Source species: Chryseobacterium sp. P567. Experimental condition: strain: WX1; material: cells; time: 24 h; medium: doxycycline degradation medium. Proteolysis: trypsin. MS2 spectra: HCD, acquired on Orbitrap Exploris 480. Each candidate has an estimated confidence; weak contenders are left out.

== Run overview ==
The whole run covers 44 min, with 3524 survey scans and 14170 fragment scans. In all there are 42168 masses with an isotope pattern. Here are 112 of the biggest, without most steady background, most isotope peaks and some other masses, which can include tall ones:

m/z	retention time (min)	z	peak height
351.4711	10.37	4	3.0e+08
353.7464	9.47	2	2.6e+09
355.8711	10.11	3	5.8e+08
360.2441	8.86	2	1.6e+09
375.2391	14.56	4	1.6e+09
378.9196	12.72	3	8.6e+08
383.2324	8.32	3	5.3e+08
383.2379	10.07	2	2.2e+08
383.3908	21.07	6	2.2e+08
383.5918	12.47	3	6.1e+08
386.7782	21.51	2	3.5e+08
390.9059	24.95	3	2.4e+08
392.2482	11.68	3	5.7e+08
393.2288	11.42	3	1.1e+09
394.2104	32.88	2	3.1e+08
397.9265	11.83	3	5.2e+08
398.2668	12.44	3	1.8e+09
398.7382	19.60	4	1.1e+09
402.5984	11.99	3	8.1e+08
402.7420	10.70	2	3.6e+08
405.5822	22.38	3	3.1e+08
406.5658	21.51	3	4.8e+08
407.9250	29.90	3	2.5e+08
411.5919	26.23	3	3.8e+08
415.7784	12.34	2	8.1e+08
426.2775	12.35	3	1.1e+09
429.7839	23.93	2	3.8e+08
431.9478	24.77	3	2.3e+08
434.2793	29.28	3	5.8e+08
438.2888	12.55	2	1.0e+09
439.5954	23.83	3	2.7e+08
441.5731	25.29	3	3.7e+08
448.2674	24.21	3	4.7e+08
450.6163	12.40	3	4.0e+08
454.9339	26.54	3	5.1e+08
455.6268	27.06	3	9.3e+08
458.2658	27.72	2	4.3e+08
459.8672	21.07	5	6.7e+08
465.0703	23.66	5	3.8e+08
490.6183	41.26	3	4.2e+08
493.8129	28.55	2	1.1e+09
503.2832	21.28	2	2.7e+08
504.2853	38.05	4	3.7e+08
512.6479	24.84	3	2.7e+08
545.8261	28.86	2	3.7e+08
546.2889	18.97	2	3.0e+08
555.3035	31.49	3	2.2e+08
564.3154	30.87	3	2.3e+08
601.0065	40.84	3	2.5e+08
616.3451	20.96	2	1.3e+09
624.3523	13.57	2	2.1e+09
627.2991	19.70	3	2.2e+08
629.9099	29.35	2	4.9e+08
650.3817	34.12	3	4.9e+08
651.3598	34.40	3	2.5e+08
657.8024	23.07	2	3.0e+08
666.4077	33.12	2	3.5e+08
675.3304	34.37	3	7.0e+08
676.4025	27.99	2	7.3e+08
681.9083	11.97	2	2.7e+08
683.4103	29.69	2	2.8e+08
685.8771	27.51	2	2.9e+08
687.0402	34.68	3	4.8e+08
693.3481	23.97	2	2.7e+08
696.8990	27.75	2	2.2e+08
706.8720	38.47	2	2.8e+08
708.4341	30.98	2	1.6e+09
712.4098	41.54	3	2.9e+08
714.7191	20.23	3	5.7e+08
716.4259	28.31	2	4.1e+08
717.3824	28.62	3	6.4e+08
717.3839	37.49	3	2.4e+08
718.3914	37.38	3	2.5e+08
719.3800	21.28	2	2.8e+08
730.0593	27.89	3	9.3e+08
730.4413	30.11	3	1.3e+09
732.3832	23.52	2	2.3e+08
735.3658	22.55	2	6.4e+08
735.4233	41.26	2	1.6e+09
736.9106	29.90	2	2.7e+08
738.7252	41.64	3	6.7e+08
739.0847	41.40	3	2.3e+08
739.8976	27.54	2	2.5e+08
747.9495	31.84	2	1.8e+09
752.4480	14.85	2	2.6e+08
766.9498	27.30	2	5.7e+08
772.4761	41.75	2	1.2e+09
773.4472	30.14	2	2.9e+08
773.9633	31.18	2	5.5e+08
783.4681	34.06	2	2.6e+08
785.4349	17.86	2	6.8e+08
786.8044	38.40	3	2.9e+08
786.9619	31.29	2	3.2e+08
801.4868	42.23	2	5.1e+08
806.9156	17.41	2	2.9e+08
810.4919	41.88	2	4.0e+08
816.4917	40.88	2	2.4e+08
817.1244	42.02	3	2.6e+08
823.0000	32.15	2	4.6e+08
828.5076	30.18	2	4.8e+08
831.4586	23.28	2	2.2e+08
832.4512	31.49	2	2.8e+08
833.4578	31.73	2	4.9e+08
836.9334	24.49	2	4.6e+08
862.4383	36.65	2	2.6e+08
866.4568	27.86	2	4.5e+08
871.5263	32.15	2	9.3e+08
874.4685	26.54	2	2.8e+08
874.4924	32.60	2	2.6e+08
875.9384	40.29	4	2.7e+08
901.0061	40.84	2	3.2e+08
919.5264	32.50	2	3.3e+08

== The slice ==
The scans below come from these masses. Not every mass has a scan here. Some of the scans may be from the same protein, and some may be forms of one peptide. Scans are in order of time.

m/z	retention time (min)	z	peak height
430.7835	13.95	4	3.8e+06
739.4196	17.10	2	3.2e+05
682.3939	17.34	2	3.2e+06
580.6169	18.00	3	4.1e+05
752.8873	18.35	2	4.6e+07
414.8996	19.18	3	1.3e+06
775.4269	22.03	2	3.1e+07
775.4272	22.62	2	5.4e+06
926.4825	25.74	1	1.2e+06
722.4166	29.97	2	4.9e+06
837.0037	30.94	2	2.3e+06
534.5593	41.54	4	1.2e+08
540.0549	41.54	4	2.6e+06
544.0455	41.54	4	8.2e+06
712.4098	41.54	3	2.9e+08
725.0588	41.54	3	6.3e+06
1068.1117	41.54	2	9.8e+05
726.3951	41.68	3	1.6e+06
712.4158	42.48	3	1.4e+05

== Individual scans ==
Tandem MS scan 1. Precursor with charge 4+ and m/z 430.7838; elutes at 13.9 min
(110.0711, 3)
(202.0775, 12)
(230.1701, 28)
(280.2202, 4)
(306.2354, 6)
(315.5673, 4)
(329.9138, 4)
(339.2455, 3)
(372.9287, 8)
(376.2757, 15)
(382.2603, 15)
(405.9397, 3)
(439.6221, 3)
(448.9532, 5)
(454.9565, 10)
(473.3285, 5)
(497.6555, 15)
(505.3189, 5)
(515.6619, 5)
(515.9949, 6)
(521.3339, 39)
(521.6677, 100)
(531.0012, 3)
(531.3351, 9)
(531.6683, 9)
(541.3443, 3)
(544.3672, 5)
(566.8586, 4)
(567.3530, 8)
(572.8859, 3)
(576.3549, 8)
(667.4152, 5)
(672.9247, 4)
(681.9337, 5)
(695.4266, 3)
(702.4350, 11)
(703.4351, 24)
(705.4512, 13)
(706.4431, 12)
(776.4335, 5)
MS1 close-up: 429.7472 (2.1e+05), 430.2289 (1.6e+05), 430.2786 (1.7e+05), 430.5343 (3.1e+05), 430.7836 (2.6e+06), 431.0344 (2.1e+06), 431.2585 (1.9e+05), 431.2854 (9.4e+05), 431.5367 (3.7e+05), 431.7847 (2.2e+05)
Peak annotations: 376.2757 y1 | 505.3189 y2 | 576.3549 y3 | 776.4335 y5 | 567.3530 y6++ | 315.5673 b2+++ | 339.2455 b3+++ | 572.8859 b4++ | 382.2603 b4+++ | 405.9397 b5+++ | 672.9247 b6++ | 448.9532 b6+++ | 230.1701 intact tag
Proposed peptides:
* [+229.1629]-K[+229.1629]K[+229.1629]AEAEK[+229.1629] - 0.90

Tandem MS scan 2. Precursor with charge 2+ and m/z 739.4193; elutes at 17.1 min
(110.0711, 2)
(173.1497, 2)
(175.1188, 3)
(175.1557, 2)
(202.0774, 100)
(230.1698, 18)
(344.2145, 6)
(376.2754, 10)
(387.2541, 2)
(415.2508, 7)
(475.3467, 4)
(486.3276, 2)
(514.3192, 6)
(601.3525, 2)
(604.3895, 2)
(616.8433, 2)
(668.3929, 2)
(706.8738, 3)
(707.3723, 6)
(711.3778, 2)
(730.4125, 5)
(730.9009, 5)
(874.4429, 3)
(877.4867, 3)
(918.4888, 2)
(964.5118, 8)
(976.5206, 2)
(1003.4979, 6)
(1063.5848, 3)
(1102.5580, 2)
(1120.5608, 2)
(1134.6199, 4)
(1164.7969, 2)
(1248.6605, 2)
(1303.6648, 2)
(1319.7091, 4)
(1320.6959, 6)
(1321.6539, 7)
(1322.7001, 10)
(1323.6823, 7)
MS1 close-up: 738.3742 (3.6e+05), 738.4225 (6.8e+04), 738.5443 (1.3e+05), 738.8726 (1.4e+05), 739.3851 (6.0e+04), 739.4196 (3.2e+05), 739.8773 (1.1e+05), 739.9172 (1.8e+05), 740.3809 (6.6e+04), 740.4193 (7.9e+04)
Peak annotations: 376.2754 y1 | 475.3467 y2 | 604.3895 y3 | 877.4867 y6 | 964.5118 y7 | 1063.5848 y8 | 1134.6199 y9 | 344.2145 b1 | 415.2508 b2 | 514.3192 b3 | 601.3525 b4 | 874.4429 b7 | 1003.4979 b8 | 1102.5580 b9 | 387.2541 a2 | 486.3276 a3 | 730.4125 p-H2O++ | 730.9009 p-NH3++ | 230.1698 intact tag
Proposed peptides:
* [+229.1629]-NAVSGSEEVK[+229.1629] - 0.99

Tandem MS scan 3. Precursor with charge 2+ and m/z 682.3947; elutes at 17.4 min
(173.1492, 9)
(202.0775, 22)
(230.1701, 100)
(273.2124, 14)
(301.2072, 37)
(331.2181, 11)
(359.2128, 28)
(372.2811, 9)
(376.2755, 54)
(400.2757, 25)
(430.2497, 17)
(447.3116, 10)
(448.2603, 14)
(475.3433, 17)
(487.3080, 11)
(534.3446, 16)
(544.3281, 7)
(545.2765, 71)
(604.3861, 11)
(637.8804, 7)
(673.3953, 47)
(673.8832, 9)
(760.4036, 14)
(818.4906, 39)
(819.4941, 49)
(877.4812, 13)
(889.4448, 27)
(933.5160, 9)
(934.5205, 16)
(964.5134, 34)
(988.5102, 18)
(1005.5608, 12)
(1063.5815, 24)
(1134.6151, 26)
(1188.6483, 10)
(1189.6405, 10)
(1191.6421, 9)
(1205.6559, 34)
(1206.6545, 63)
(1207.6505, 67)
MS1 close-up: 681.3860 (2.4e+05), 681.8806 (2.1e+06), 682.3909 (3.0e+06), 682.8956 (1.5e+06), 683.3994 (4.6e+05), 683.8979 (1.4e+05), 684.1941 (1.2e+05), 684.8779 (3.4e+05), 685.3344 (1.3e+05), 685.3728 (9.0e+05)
Relative to scan 2, this peptide measures about 114.05 Da lighter. Shared peaks include that scan's y1, y2, y3, y6, y7 and y8. Shifted by that mass: that scan's b2 to 301.2072 (b1 here), b3 to 400.2757 (b2 here), b4 to 487.3080 (b3 here), b7 to 760.4036 (b6 here), b8 to 889.4448 (b7 here).
Peak annotations: 376.2755 y1 | 475.3433 y2 | 604.3861 y3 | 877.4812 y6 | 964.5134 y7 | 1063.5815 y8 | 301.2072 b1 | 400.2757 b2 | 487.3080 b3 | 544.3281 b4 | 760.4036 b6 | 889.4448 b7 | 988.5102 b8 | 273.2124 a1 | 372.2811 a2 | 673.3953 p-H2O++ | 673.8832 p-NH3++ | 230.1701 intact tag
Proposed peptides:
* [+229.1629]-AVSGSEEVK[+229.1629] - 0.99

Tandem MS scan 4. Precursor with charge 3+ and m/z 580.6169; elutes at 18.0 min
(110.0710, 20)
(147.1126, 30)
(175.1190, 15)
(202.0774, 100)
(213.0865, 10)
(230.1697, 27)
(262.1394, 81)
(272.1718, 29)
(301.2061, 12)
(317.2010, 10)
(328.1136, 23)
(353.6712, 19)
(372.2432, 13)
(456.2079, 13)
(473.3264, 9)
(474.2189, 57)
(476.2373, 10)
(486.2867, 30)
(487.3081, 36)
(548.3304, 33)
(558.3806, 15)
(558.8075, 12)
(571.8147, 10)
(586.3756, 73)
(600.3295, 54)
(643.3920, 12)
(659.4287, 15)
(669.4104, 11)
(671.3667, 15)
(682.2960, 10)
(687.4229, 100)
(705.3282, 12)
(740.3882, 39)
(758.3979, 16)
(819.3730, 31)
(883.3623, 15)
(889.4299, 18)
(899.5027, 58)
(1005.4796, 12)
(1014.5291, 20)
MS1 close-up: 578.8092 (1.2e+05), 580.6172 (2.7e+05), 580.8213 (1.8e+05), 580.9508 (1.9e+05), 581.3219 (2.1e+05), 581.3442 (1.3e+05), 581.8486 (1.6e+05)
Peak annotations: 175.1190 y1 | 682.2960 y5 | 301.2061 b1 | 372.2432 b2 | 486.2867 b3 | 600.3295 b4 | 671.3667 b5 | 758.3979 b6 | 705.3282 y6-CH4SO | 819.3730 y7-CH4SO | 1005.4796 y9-CH4SO | 740.3882 b6-H2O | 230.1697 intact tag
Proposed peptides:
* [+229.1629]-AANNASVNSSWM[+15.9949]SR - 0.80
* [+229.1629]-AANNASVNSSW[+15.9949]MSR - 0.15
The site of the modification is ambiguous.

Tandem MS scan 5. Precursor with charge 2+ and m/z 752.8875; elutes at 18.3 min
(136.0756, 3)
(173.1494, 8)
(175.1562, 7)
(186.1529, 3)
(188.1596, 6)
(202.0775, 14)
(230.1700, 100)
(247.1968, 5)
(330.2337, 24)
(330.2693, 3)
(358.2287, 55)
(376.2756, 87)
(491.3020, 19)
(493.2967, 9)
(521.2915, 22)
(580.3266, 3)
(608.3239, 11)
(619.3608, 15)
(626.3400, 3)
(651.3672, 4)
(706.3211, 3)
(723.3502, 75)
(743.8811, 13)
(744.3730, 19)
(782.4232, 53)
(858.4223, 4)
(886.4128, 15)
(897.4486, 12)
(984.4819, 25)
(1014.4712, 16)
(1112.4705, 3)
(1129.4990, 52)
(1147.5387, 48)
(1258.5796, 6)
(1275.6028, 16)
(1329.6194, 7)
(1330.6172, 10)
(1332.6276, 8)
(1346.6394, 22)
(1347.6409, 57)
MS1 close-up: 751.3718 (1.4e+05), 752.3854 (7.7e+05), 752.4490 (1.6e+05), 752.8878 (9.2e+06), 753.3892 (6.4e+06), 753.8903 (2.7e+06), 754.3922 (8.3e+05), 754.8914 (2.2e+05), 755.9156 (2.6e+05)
Peak annotations: 376.2756 y1 | 491.3020 y2 | 619.3608 y3 | 782.4232 y4 | 897.4486 y5 | 984.4819 y6 | 1147.5387 y7 | 358.2287 b1 | 521.2915 b2 | 608.3239 b3 | 723.3502 b4 | 886.4128 b5 | 1014.4712 b6 | 1129.4990 b7 | 706.3211 b4-NH3 | 1112.4705 b7-NH3 | 330.2337 a1 | 493.2967 a2 | 580.3266 a3 | 858.4223 a5 | 743.8811 p-H2O++ | 744.3730 p-NH3++ | 136.0756 Y immonium | 230.1700 intact tag
Proposed peptides:
* [+229.1629]-QYSDYQDK[+229.1629] - 0.98

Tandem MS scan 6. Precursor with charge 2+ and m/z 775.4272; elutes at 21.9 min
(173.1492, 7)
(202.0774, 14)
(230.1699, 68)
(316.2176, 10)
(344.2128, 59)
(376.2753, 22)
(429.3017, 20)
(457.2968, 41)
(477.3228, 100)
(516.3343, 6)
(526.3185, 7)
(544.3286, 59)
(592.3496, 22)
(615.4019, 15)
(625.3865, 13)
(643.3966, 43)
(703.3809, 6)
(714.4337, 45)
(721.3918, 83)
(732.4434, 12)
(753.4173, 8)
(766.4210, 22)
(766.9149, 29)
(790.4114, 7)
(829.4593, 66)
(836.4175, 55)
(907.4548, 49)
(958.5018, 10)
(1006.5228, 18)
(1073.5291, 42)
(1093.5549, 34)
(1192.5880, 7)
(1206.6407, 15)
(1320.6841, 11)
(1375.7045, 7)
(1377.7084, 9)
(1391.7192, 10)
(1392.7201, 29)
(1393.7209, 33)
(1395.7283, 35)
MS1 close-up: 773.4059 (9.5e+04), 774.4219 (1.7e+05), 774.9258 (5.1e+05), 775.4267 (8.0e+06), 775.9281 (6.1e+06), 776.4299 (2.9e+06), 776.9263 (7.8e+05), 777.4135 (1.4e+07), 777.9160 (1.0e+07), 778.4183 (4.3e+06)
Peak annotations: 376.2753 y1 | 477.3228 y2 | 592.3496 y3 | 721.3918 y4 | 836.4175 y5 | 907.4548 y6 | 1006.5228 y7 | 1093.5549 y8 | 1206.6407 y9 | 344.2128 b1 | 457.2968 b2 | 544.3286 b3 | 643.3966 b4 | 714.4337 b5 | 829.4593 b6 | 958.5018 b7 | 1073.5291 b8 | 703.3809 y4-H2O | 526.3185 b3-H2O | 625.3865 b4-H2O | 316.2176 a1 | 429.3017 a2 | 516.3343 a3 | 615.4019 a4 | 766.4210 p-H2O++ | 766.9149 p-NH3++ | 230.1699 intact tag
Proposed peptides:
* [+229.1629]-NLSVAN[+0.9840]EDTK[+229.1629] - 0.99

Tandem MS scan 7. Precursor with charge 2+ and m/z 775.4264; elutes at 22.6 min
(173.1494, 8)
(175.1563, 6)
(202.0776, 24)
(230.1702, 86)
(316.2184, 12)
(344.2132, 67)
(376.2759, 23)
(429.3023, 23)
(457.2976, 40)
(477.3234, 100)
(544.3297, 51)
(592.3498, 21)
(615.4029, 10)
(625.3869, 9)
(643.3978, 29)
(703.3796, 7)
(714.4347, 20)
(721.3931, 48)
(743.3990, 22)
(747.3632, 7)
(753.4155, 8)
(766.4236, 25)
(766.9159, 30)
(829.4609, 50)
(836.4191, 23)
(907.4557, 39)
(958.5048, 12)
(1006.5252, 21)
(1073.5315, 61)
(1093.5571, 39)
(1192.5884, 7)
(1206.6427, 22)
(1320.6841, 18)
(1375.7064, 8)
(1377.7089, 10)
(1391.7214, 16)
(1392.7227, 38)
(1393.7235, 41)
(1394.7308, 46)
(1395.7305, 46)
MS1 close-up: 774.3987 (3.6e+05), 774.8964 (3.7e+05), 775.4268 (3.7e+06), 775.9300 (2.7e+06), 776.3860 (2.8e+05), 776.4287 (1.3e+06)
The same precursor as scan 6. Shared peaks include that scan's y2, y3, y4, y5, y6, y7, y8 and y9.
Peak annotations: 376.2759 y1 | 477.3234 y2 | 592.3498 y3 | 721.3931 y4 | 836.4191 y5 | 907.4557 y6 | 1006.5252 y7 | 1093.5571 y8 | 1206.6427 y9 | 344.2132 b1 | 457.2976 b2 | 544.3297 b3 | 643.3978 b4 | 714.4347 b5 | 829.4609 b6 | 958.5048 b7 | 1073.5315 b8 | 703.3796 y4-H2O | 625.3869 b4-H2O | 316.2184 a1 | 429.3023 a2 | 615.4029 a4 | 766.4236 p-H2O++ | 766.9159 p-NH3++ | 230.1702 intact tag
Proposed peptides:
* [+229.1629]-NLSVAN[+0.9840]EDTK[+229.1629] - 0.99

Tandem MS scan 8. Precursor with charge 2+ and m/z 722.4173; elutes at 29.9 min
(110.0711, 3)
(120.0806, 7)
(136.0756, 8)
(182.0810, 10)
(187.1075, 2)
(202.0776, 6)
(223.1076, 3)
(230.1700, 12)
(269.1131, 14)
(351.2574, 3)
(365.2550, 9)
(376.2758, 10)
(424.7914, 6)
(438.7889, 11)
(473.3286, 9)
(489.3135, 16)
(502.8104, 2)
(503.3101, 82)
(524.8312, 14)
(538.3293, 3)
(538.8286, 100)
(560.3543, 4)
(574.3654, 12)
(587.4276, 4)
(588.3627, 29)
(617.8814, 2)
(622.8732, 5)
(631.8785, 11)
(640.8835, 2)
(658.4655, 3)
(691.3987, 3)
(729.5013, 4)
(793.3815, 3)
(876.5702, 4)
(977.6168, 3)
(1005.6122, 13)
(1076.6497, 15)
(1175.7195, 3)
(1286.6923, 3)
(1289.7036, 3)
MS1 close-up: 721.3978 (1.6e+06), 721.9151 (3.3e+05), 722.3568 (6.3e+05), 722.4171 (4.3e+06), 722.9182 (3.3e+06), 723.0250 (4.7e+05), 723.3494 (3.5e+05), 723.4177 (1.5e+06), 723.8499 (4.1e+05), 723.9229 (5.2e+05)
Peak annotations: 182.0810 y1 | 269.1131 y2 | 587.4276 b1 | 658.4655 b2 | 729.5013 b3 | 876.5702 b4 | 438.7889 b4++ | 1005.6122 b5 | 503.3101 b5++ | 1076.6497 b6 | 538.8286 b6++ | 1175.7195 b7 | 588.3627 b7++ | 631.8785 b8++ | 622.8732 b8-H2O++ | 977.6168 a5 | 187.1075 VS internal | 120.0806 F immonium | 136.0756 Y immonium | 230.1700 intact tag
Proposed peptides:
* [+229.1629]-K[+229.1629]AAFEAVSY - 0.99

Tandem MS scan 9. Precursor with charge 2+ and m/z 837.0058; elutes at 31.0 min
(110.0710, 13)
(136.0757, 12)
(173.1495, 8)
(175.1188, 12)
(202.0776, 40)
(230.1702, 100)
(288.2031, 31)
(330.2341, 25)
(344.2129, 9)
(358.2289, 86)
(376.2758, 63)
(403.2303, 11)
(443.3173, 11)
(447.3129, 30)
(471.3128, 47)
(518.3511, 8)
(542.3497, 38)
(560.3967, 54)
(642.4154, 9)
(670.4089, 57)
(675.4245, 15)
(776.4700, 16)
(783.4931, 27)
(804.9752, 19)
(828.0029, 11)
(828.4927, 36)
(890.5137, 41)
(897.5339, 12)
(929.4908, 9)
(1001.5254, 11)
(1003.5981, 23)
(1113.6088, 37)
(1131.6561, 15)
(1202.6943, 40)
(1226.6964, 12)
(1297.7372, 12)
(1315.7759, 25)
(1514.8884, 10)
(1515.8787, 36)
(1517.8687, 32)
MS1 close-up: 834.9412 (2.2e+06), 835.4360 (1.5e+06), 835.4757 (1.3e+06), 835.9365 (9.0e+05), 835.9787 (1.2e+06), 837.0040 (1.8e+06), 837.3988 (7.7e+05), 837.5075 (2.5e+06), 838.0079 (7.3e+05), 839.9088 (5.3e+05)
Peak annotations: 376.2758 y1 | 447.3129 y2 | 560.3967 y3 | 675.4245 y4 | 776.4700 y5 | 890.5137 y6 | 1003.5981 y7 | 1131.6561 y8 | 1202.6943 y9 | 1315.7759 y10 | 358.2289 b1 | 471.3128 b2 | 542.3497 b3 | 670.4089 b4 | 783.4931 b5 | 897.5339 b6 | 1113.6088 b8 | 1226.6964 b9 | 1297.7372 b10 | 330.2341 a1 | 443.3173 a2 | 642.4154 a4 | 828.0029 p-H2O++ | 828.4927 p-NH3++ | 230.1702 intact tag
Proposed peptides:
* [+229.1629]-QIAQINTDLAK[+229.1629] - 0.99

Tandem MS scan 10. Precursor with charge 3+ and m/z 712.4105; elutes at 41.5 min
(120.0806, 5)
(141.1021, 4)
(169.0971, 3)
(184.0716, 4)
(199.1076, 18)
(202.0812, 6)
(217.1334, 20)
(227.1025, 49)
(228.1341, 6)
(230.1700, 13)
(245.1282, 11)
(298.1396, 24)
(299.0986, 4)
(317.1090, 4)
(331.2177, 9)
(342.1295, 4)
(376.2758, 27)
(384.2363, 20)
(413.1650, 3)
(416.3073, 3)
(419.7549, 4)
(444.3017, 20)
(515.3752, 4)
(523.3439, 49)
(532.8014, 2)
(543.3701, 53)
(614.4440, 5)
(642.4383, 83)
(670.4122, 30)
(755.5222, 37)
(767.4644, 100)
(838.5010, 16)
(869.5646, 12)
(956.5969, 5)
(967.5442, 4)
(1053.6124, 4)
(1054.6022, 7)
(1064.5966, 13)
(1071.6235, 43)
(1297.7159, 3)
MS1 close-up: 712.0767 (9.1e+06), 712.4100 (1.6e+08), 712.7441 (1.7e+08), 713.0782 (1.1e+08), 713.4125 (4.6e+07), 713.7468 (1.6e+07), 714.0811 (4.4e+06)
Peak annotations: 376.2758 y1 | 523.3439 y2 | 670.4122 y3 | 767.4644 y4 | 384.2363 y4++ | 838.5010 y5 | 419.7549 y5++ | 967.5442 y6 | 1064.5966 y7 | 532.8014 y7++ | 331.2177 b1 | 444.3017 b2 | 543.3701 b3 | 642.4383 b4 | 755.5222 b5 | 869.5646 b6 | 956.5969 b7 | 1071.6235 b8 | 1297.7159 b10 | 1053.6124 b8-H2O | 1054.6022 b8-NH3 | 416.3073 a2 | 515.3752 a3 | 614.4440 a4 | 141.1021 AP-CO internal | 169.0971 AP internal | 184.0716 NS-H2O internal | 199.1076 PE-CO internal | 202.0812 NS internal | 217.1334 PF-CO internal | 227.1025 PE internal | 228.1341 IN internal | 245.1282 PF internal | 298.1396 PEA internal | 299.0986 NSD-H2O internal | 317.1090 NSD internal | 342.1295 DPE internal | 413.1650 DPEA internal | 120.0806 F immonium | 230.1700 intact tag
Proposed peptides:
* [+229.1629]-TIVVINSDPEAPFFK[+229.1629] - 0.99

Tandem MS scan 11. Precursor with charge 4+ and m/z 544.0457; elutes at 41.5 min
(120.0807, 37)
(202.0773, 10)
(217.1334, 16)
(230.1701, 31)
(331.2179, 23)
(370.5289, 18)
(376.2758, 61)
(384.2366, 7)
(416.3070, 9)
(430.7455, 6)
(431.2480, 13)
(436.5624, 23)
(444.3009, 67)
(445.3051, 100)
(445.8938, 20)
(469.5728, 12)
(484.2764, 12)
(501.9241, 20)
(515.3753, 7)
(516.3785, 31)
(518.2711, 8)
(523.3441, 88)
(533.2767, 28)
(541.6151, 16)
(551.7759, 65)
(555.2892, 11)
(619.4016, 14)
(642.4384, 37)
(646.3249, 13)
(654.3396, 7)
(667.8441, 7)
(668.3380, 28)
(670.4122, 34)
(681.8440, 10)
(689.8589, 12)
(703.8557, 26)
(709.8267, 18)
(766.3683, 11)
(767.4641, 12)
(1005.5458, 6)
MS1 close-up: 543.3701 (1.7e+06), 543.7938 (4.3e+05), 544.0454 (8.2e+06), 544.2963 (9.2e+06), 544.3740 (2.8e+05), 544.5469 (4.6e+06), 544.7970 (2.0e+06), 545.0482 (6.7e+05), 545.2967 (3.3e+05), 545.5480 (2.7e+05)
Compared with scan 10, the neutral mass is about 37.94 Da heavier. Shared peaks include that scan's b1, b2, b4, y1, y2, y3, y4 and y4++. Shifted by that mass, divided by the ion's charge: scan 10's y7++ to 551.7759.
Peak annotations: 376.2758 y1 | 523.3441 y2 | 670.4122 y3 | 767.4641 y4 | 384.2366 y4++ | 551.7759 y7++ | 709.8267 y10++ | 766.3683 y11++ | 331.2179 b1 | 444.3009 b2 | 642.4384 b4 | 416.3070 a2 | 515.3753 a3 | 120.0807 F immonium | 230.1701 intact tag
Proposed peptides:
* [+229.1629]-TIVVINSDPEAPFFK[+229.1629], carrying a calcium ion in place of two protons (+37.947 Da) at an undetermined site - 0.90

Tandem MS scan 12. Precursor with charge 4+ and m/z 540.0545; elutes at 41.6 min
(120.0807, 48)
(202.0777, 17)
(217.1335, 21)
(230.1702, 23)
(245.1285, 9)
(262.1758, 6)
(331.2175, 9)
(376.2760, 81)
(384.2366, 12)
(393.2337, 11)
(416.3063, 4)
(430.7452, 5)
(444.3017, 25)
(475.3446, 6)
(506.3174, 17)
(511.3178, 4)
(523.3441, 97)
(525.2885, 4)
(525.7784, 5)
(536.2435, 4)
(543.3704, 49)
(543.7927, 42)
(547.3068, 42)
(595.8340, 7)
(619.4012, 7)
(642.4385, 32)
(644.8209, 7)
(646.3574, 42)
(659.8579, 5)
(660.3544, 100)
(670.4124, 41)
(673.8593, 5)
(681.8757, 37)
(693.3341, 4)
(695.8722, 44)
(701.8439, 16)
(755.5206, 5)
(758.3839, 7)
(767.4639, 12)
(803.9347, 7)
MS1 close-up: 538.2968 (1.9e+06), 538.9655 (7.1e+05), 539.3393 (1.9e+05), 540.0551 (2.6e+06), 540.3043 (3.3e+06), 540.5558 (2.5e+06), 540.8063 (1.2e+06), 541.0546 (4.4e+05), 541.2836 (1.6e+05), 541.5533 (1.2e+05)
Peak annotations: no assignments
Proposed peptides: unassigned

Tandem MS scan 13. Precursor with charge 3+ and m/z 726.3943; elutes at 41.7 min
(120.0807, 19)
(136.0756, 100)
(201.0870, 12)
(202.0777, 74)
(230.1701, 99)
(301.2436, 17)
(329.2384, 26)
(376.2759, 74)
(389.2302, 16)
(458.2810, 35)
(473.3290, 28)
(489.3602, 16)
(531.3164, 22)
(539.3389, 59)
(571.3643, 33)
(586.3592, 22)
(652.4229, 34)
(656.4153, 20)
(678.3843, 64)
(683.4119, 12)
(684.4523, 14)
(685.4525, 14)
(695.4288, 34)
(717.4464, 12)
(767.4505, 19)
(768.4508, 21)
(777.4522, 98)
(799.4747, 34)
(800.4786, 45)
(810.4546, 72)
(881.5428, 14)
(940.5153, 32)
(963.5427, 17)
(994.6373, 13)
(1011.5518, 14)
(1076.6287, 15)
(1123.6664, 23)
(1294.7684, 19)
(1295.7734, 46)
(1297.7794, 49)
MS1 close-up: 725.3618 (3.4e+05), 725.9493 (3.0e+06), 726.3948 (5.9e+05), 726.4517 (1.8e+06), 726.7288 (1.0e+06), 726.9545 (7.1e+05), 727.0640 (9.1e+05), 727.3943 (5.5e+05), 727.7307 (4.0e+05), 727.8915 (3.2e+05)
Peak annotations: 376.2759 y1 | 539.3389 y2 | 695.4288 y4 | 810.4546 y5 | 531.3164 b3 | 678.3843 b4 | 777.4522 b5 | 940.5153 b6 | 1011.5518 b7 | 201.0870 AE internal | 120.0807 F immonium | 136.0756 Y immonium | 230.1701 intact tag
Proposed peptides:
* [+229.1629]-MAVFVYAENIN[+0.9840]GVYK[+229.1629] - 0.99

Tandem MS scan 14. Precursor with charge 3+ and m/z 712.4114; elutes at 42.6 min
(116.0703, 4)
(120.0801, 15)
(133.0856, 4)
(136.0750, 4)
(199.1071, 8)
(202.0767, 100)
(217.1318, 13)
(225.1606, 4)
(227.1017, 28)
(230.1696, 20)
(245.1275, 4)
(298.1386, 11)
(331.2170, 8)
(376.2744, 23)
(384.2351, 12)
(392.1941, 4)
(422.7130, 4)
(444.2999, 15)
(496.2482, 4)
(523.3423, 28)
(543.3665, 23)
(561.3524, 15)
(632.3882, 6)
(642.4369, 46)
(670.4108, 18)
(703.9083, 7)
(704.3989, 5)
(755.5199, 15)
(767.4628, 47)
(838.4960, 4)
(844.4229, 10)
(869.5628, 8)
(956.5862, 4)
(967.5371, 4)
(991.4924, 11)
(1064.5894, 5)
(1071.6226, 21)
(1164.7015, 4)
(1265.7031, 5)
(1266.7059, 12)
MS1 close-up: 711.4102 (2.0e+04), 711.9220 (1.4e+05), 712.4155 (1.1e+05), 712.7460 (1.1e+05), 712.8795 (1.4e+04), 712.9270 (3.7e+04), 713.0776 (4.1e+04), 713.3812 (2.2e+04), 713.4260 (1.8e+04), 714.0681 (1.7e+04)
The same precursor as scan 10. Recurring here: scan 10's y1, y2, y3, y4, y4++, y5, y6 and y7.
Peak annotations: 376.2744 y1 | 523.3423 y2 | 670.4108 y3 | 767.4628 y4 | 384.2351 y4++ | 838.4960 y5 | 967.5371 y6 | 1064.5894 y7 | 331.2170 b1 | 444.2999 b2 | 543.3665 b3 | 642.4369 b4 | 755.5199 b5 | 869.5628 b6 | 956.5862 b7 | 1071.6226 b8 | 199.1071 PE-CO internal | 217.1318 PF-CO internal | 227.1017 PE internal | 245.1275 PF internal | 298.1386 PEA internal | 392.1941 PFF internal | 120.0801 F immonium | 230.1696 intact tag
Proposed peptides:
* [+229.1629]-TIVVINSDPEAPFFK[+229.1629] - 0.99

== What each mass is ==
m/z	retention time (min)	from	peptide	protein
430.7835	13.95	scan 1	[+229.1629]-K[+229.1629]K[+229.1629]AEAEK[+229.1629]	a variant or close relative of Peptidase M23 (A0AAD0YZ06)
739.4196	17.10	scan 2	[+229.1629]-NAVSGSEEVK[+229.1629]	Electron transfer flavoprotein subunit alpha/FixB family protein (A0A1Z3W113)
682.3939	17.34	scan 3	[+229.1629]-AVSGSEEVK[+229.1629]	Electron transfer flavoprotein subunit alpha/FixB family protein (A0A1Z3W113)
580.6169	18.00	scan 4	[+229.1629]-AANNASVNSSWM[+15.9949]SR (site uncertain)	Succinate dehydrogenase cytochrome b subunit (A0A411DI09)
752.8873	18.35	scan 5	[+229.1629]-QYSDYQDK[+229.1629]	a variant or close relative of Peptidase M23 (A0AAD0YZ06)
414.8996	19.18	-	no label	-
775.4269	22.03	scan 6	[+229.1629]-NLSVAN[+0.9840]EDTK[+229.1629]	Electron transfer flavoprotein subunit alpha/FixB family protein (A0A1Z3W113)
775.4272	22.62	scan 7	[+229.1629]-NLSVAN[+0.9840]EDTK[+229.1629]	Electron transfer flavoprotein subunit alpha/FixB family protein (A0A1Z3W113)
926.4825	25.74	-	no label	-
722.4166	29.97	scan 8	[+229.1629]-K[+229.1629]AAFEAVSY	Electron transfer flavoprotein subunit alpha/FixB family protein (A0A1Z3W113)
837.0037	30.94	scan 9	[+229.1629]-QIAQINTDLAK[+229.1629]	Peptidase M23 (A0AAD0YZ06)
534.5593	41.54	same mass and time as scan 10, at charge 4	[+229.1629]-TIVVINSDPEAPFFK[+229.1629]	a variant or close relative of Electron transfer flavoprotein subunit alpha/FixB family protein (A0A1Z3W113)
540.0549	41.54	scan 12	no label	-
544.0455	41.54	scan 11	[+229.1629]-TIVVINSDPEAPFFK[+229.1629], carrying a calcium ion in place of two protons (+37.947 Da) at an undetermined site	a variant or close relative of Electron transfer flavoprotein subunit alpha/FixB family protein (A0A1Z3W113)
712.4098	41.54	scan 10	[+229.1629]-TIVVINSDPEAPFFK[+229.1629]	a variant or close relative of Electron transfer flavoprotein subunit alpha/FixB family protein (A0A1Z3W113)
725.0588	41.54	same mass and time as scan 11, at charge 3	[+229.1629]-TIVVINSDPEAPFFK[+229.1629] with a calcium ion in place of two protons (+37.947 Da) (unlocalised)	a variant or close relative of Electron transfer flavoprotein subunit alpha/FixB family protein (A0A1Z3W113)
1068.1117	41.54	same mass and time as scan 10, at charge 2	[+229.1629]-TIVVINSDPEAPFFK[+229.1629]	a variant or close relative of Electron transfer flavoprotein subunit alpha/FixB family protein (A0A1Z3W113)
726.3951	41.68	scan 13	[+229.1629]-MAVFVYAENIN[+0.9840]GVYK[+229.1629]	Electron transfer flavoprotein subunit alpha/FixB family protein (A0A1Z3W113)
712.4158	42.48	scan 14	[+229.1629]-TIVVINSDPEAPFFK[+229.1629]	a variant or close relative of Electron transfer flavoprotein subunit alpha/FixB family protein (A0A1Z3W113)

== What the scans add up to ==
- Scans 1, 5 and 9: 3 peptides of Peptidase M23 (EG352_17830, A0AAD0YZ06, Chryseobacterium indologenes) or of its close relatives.
- Scans 2, 3, 6, 7, 8, 10, 11, 13 and 14: 6 peptides of Electron transfer flavoprotein subunit alpha/FixB family protein (EG352_04240, A0A1Z3W113, Chryseobacterium indologenes) or of its close relatives.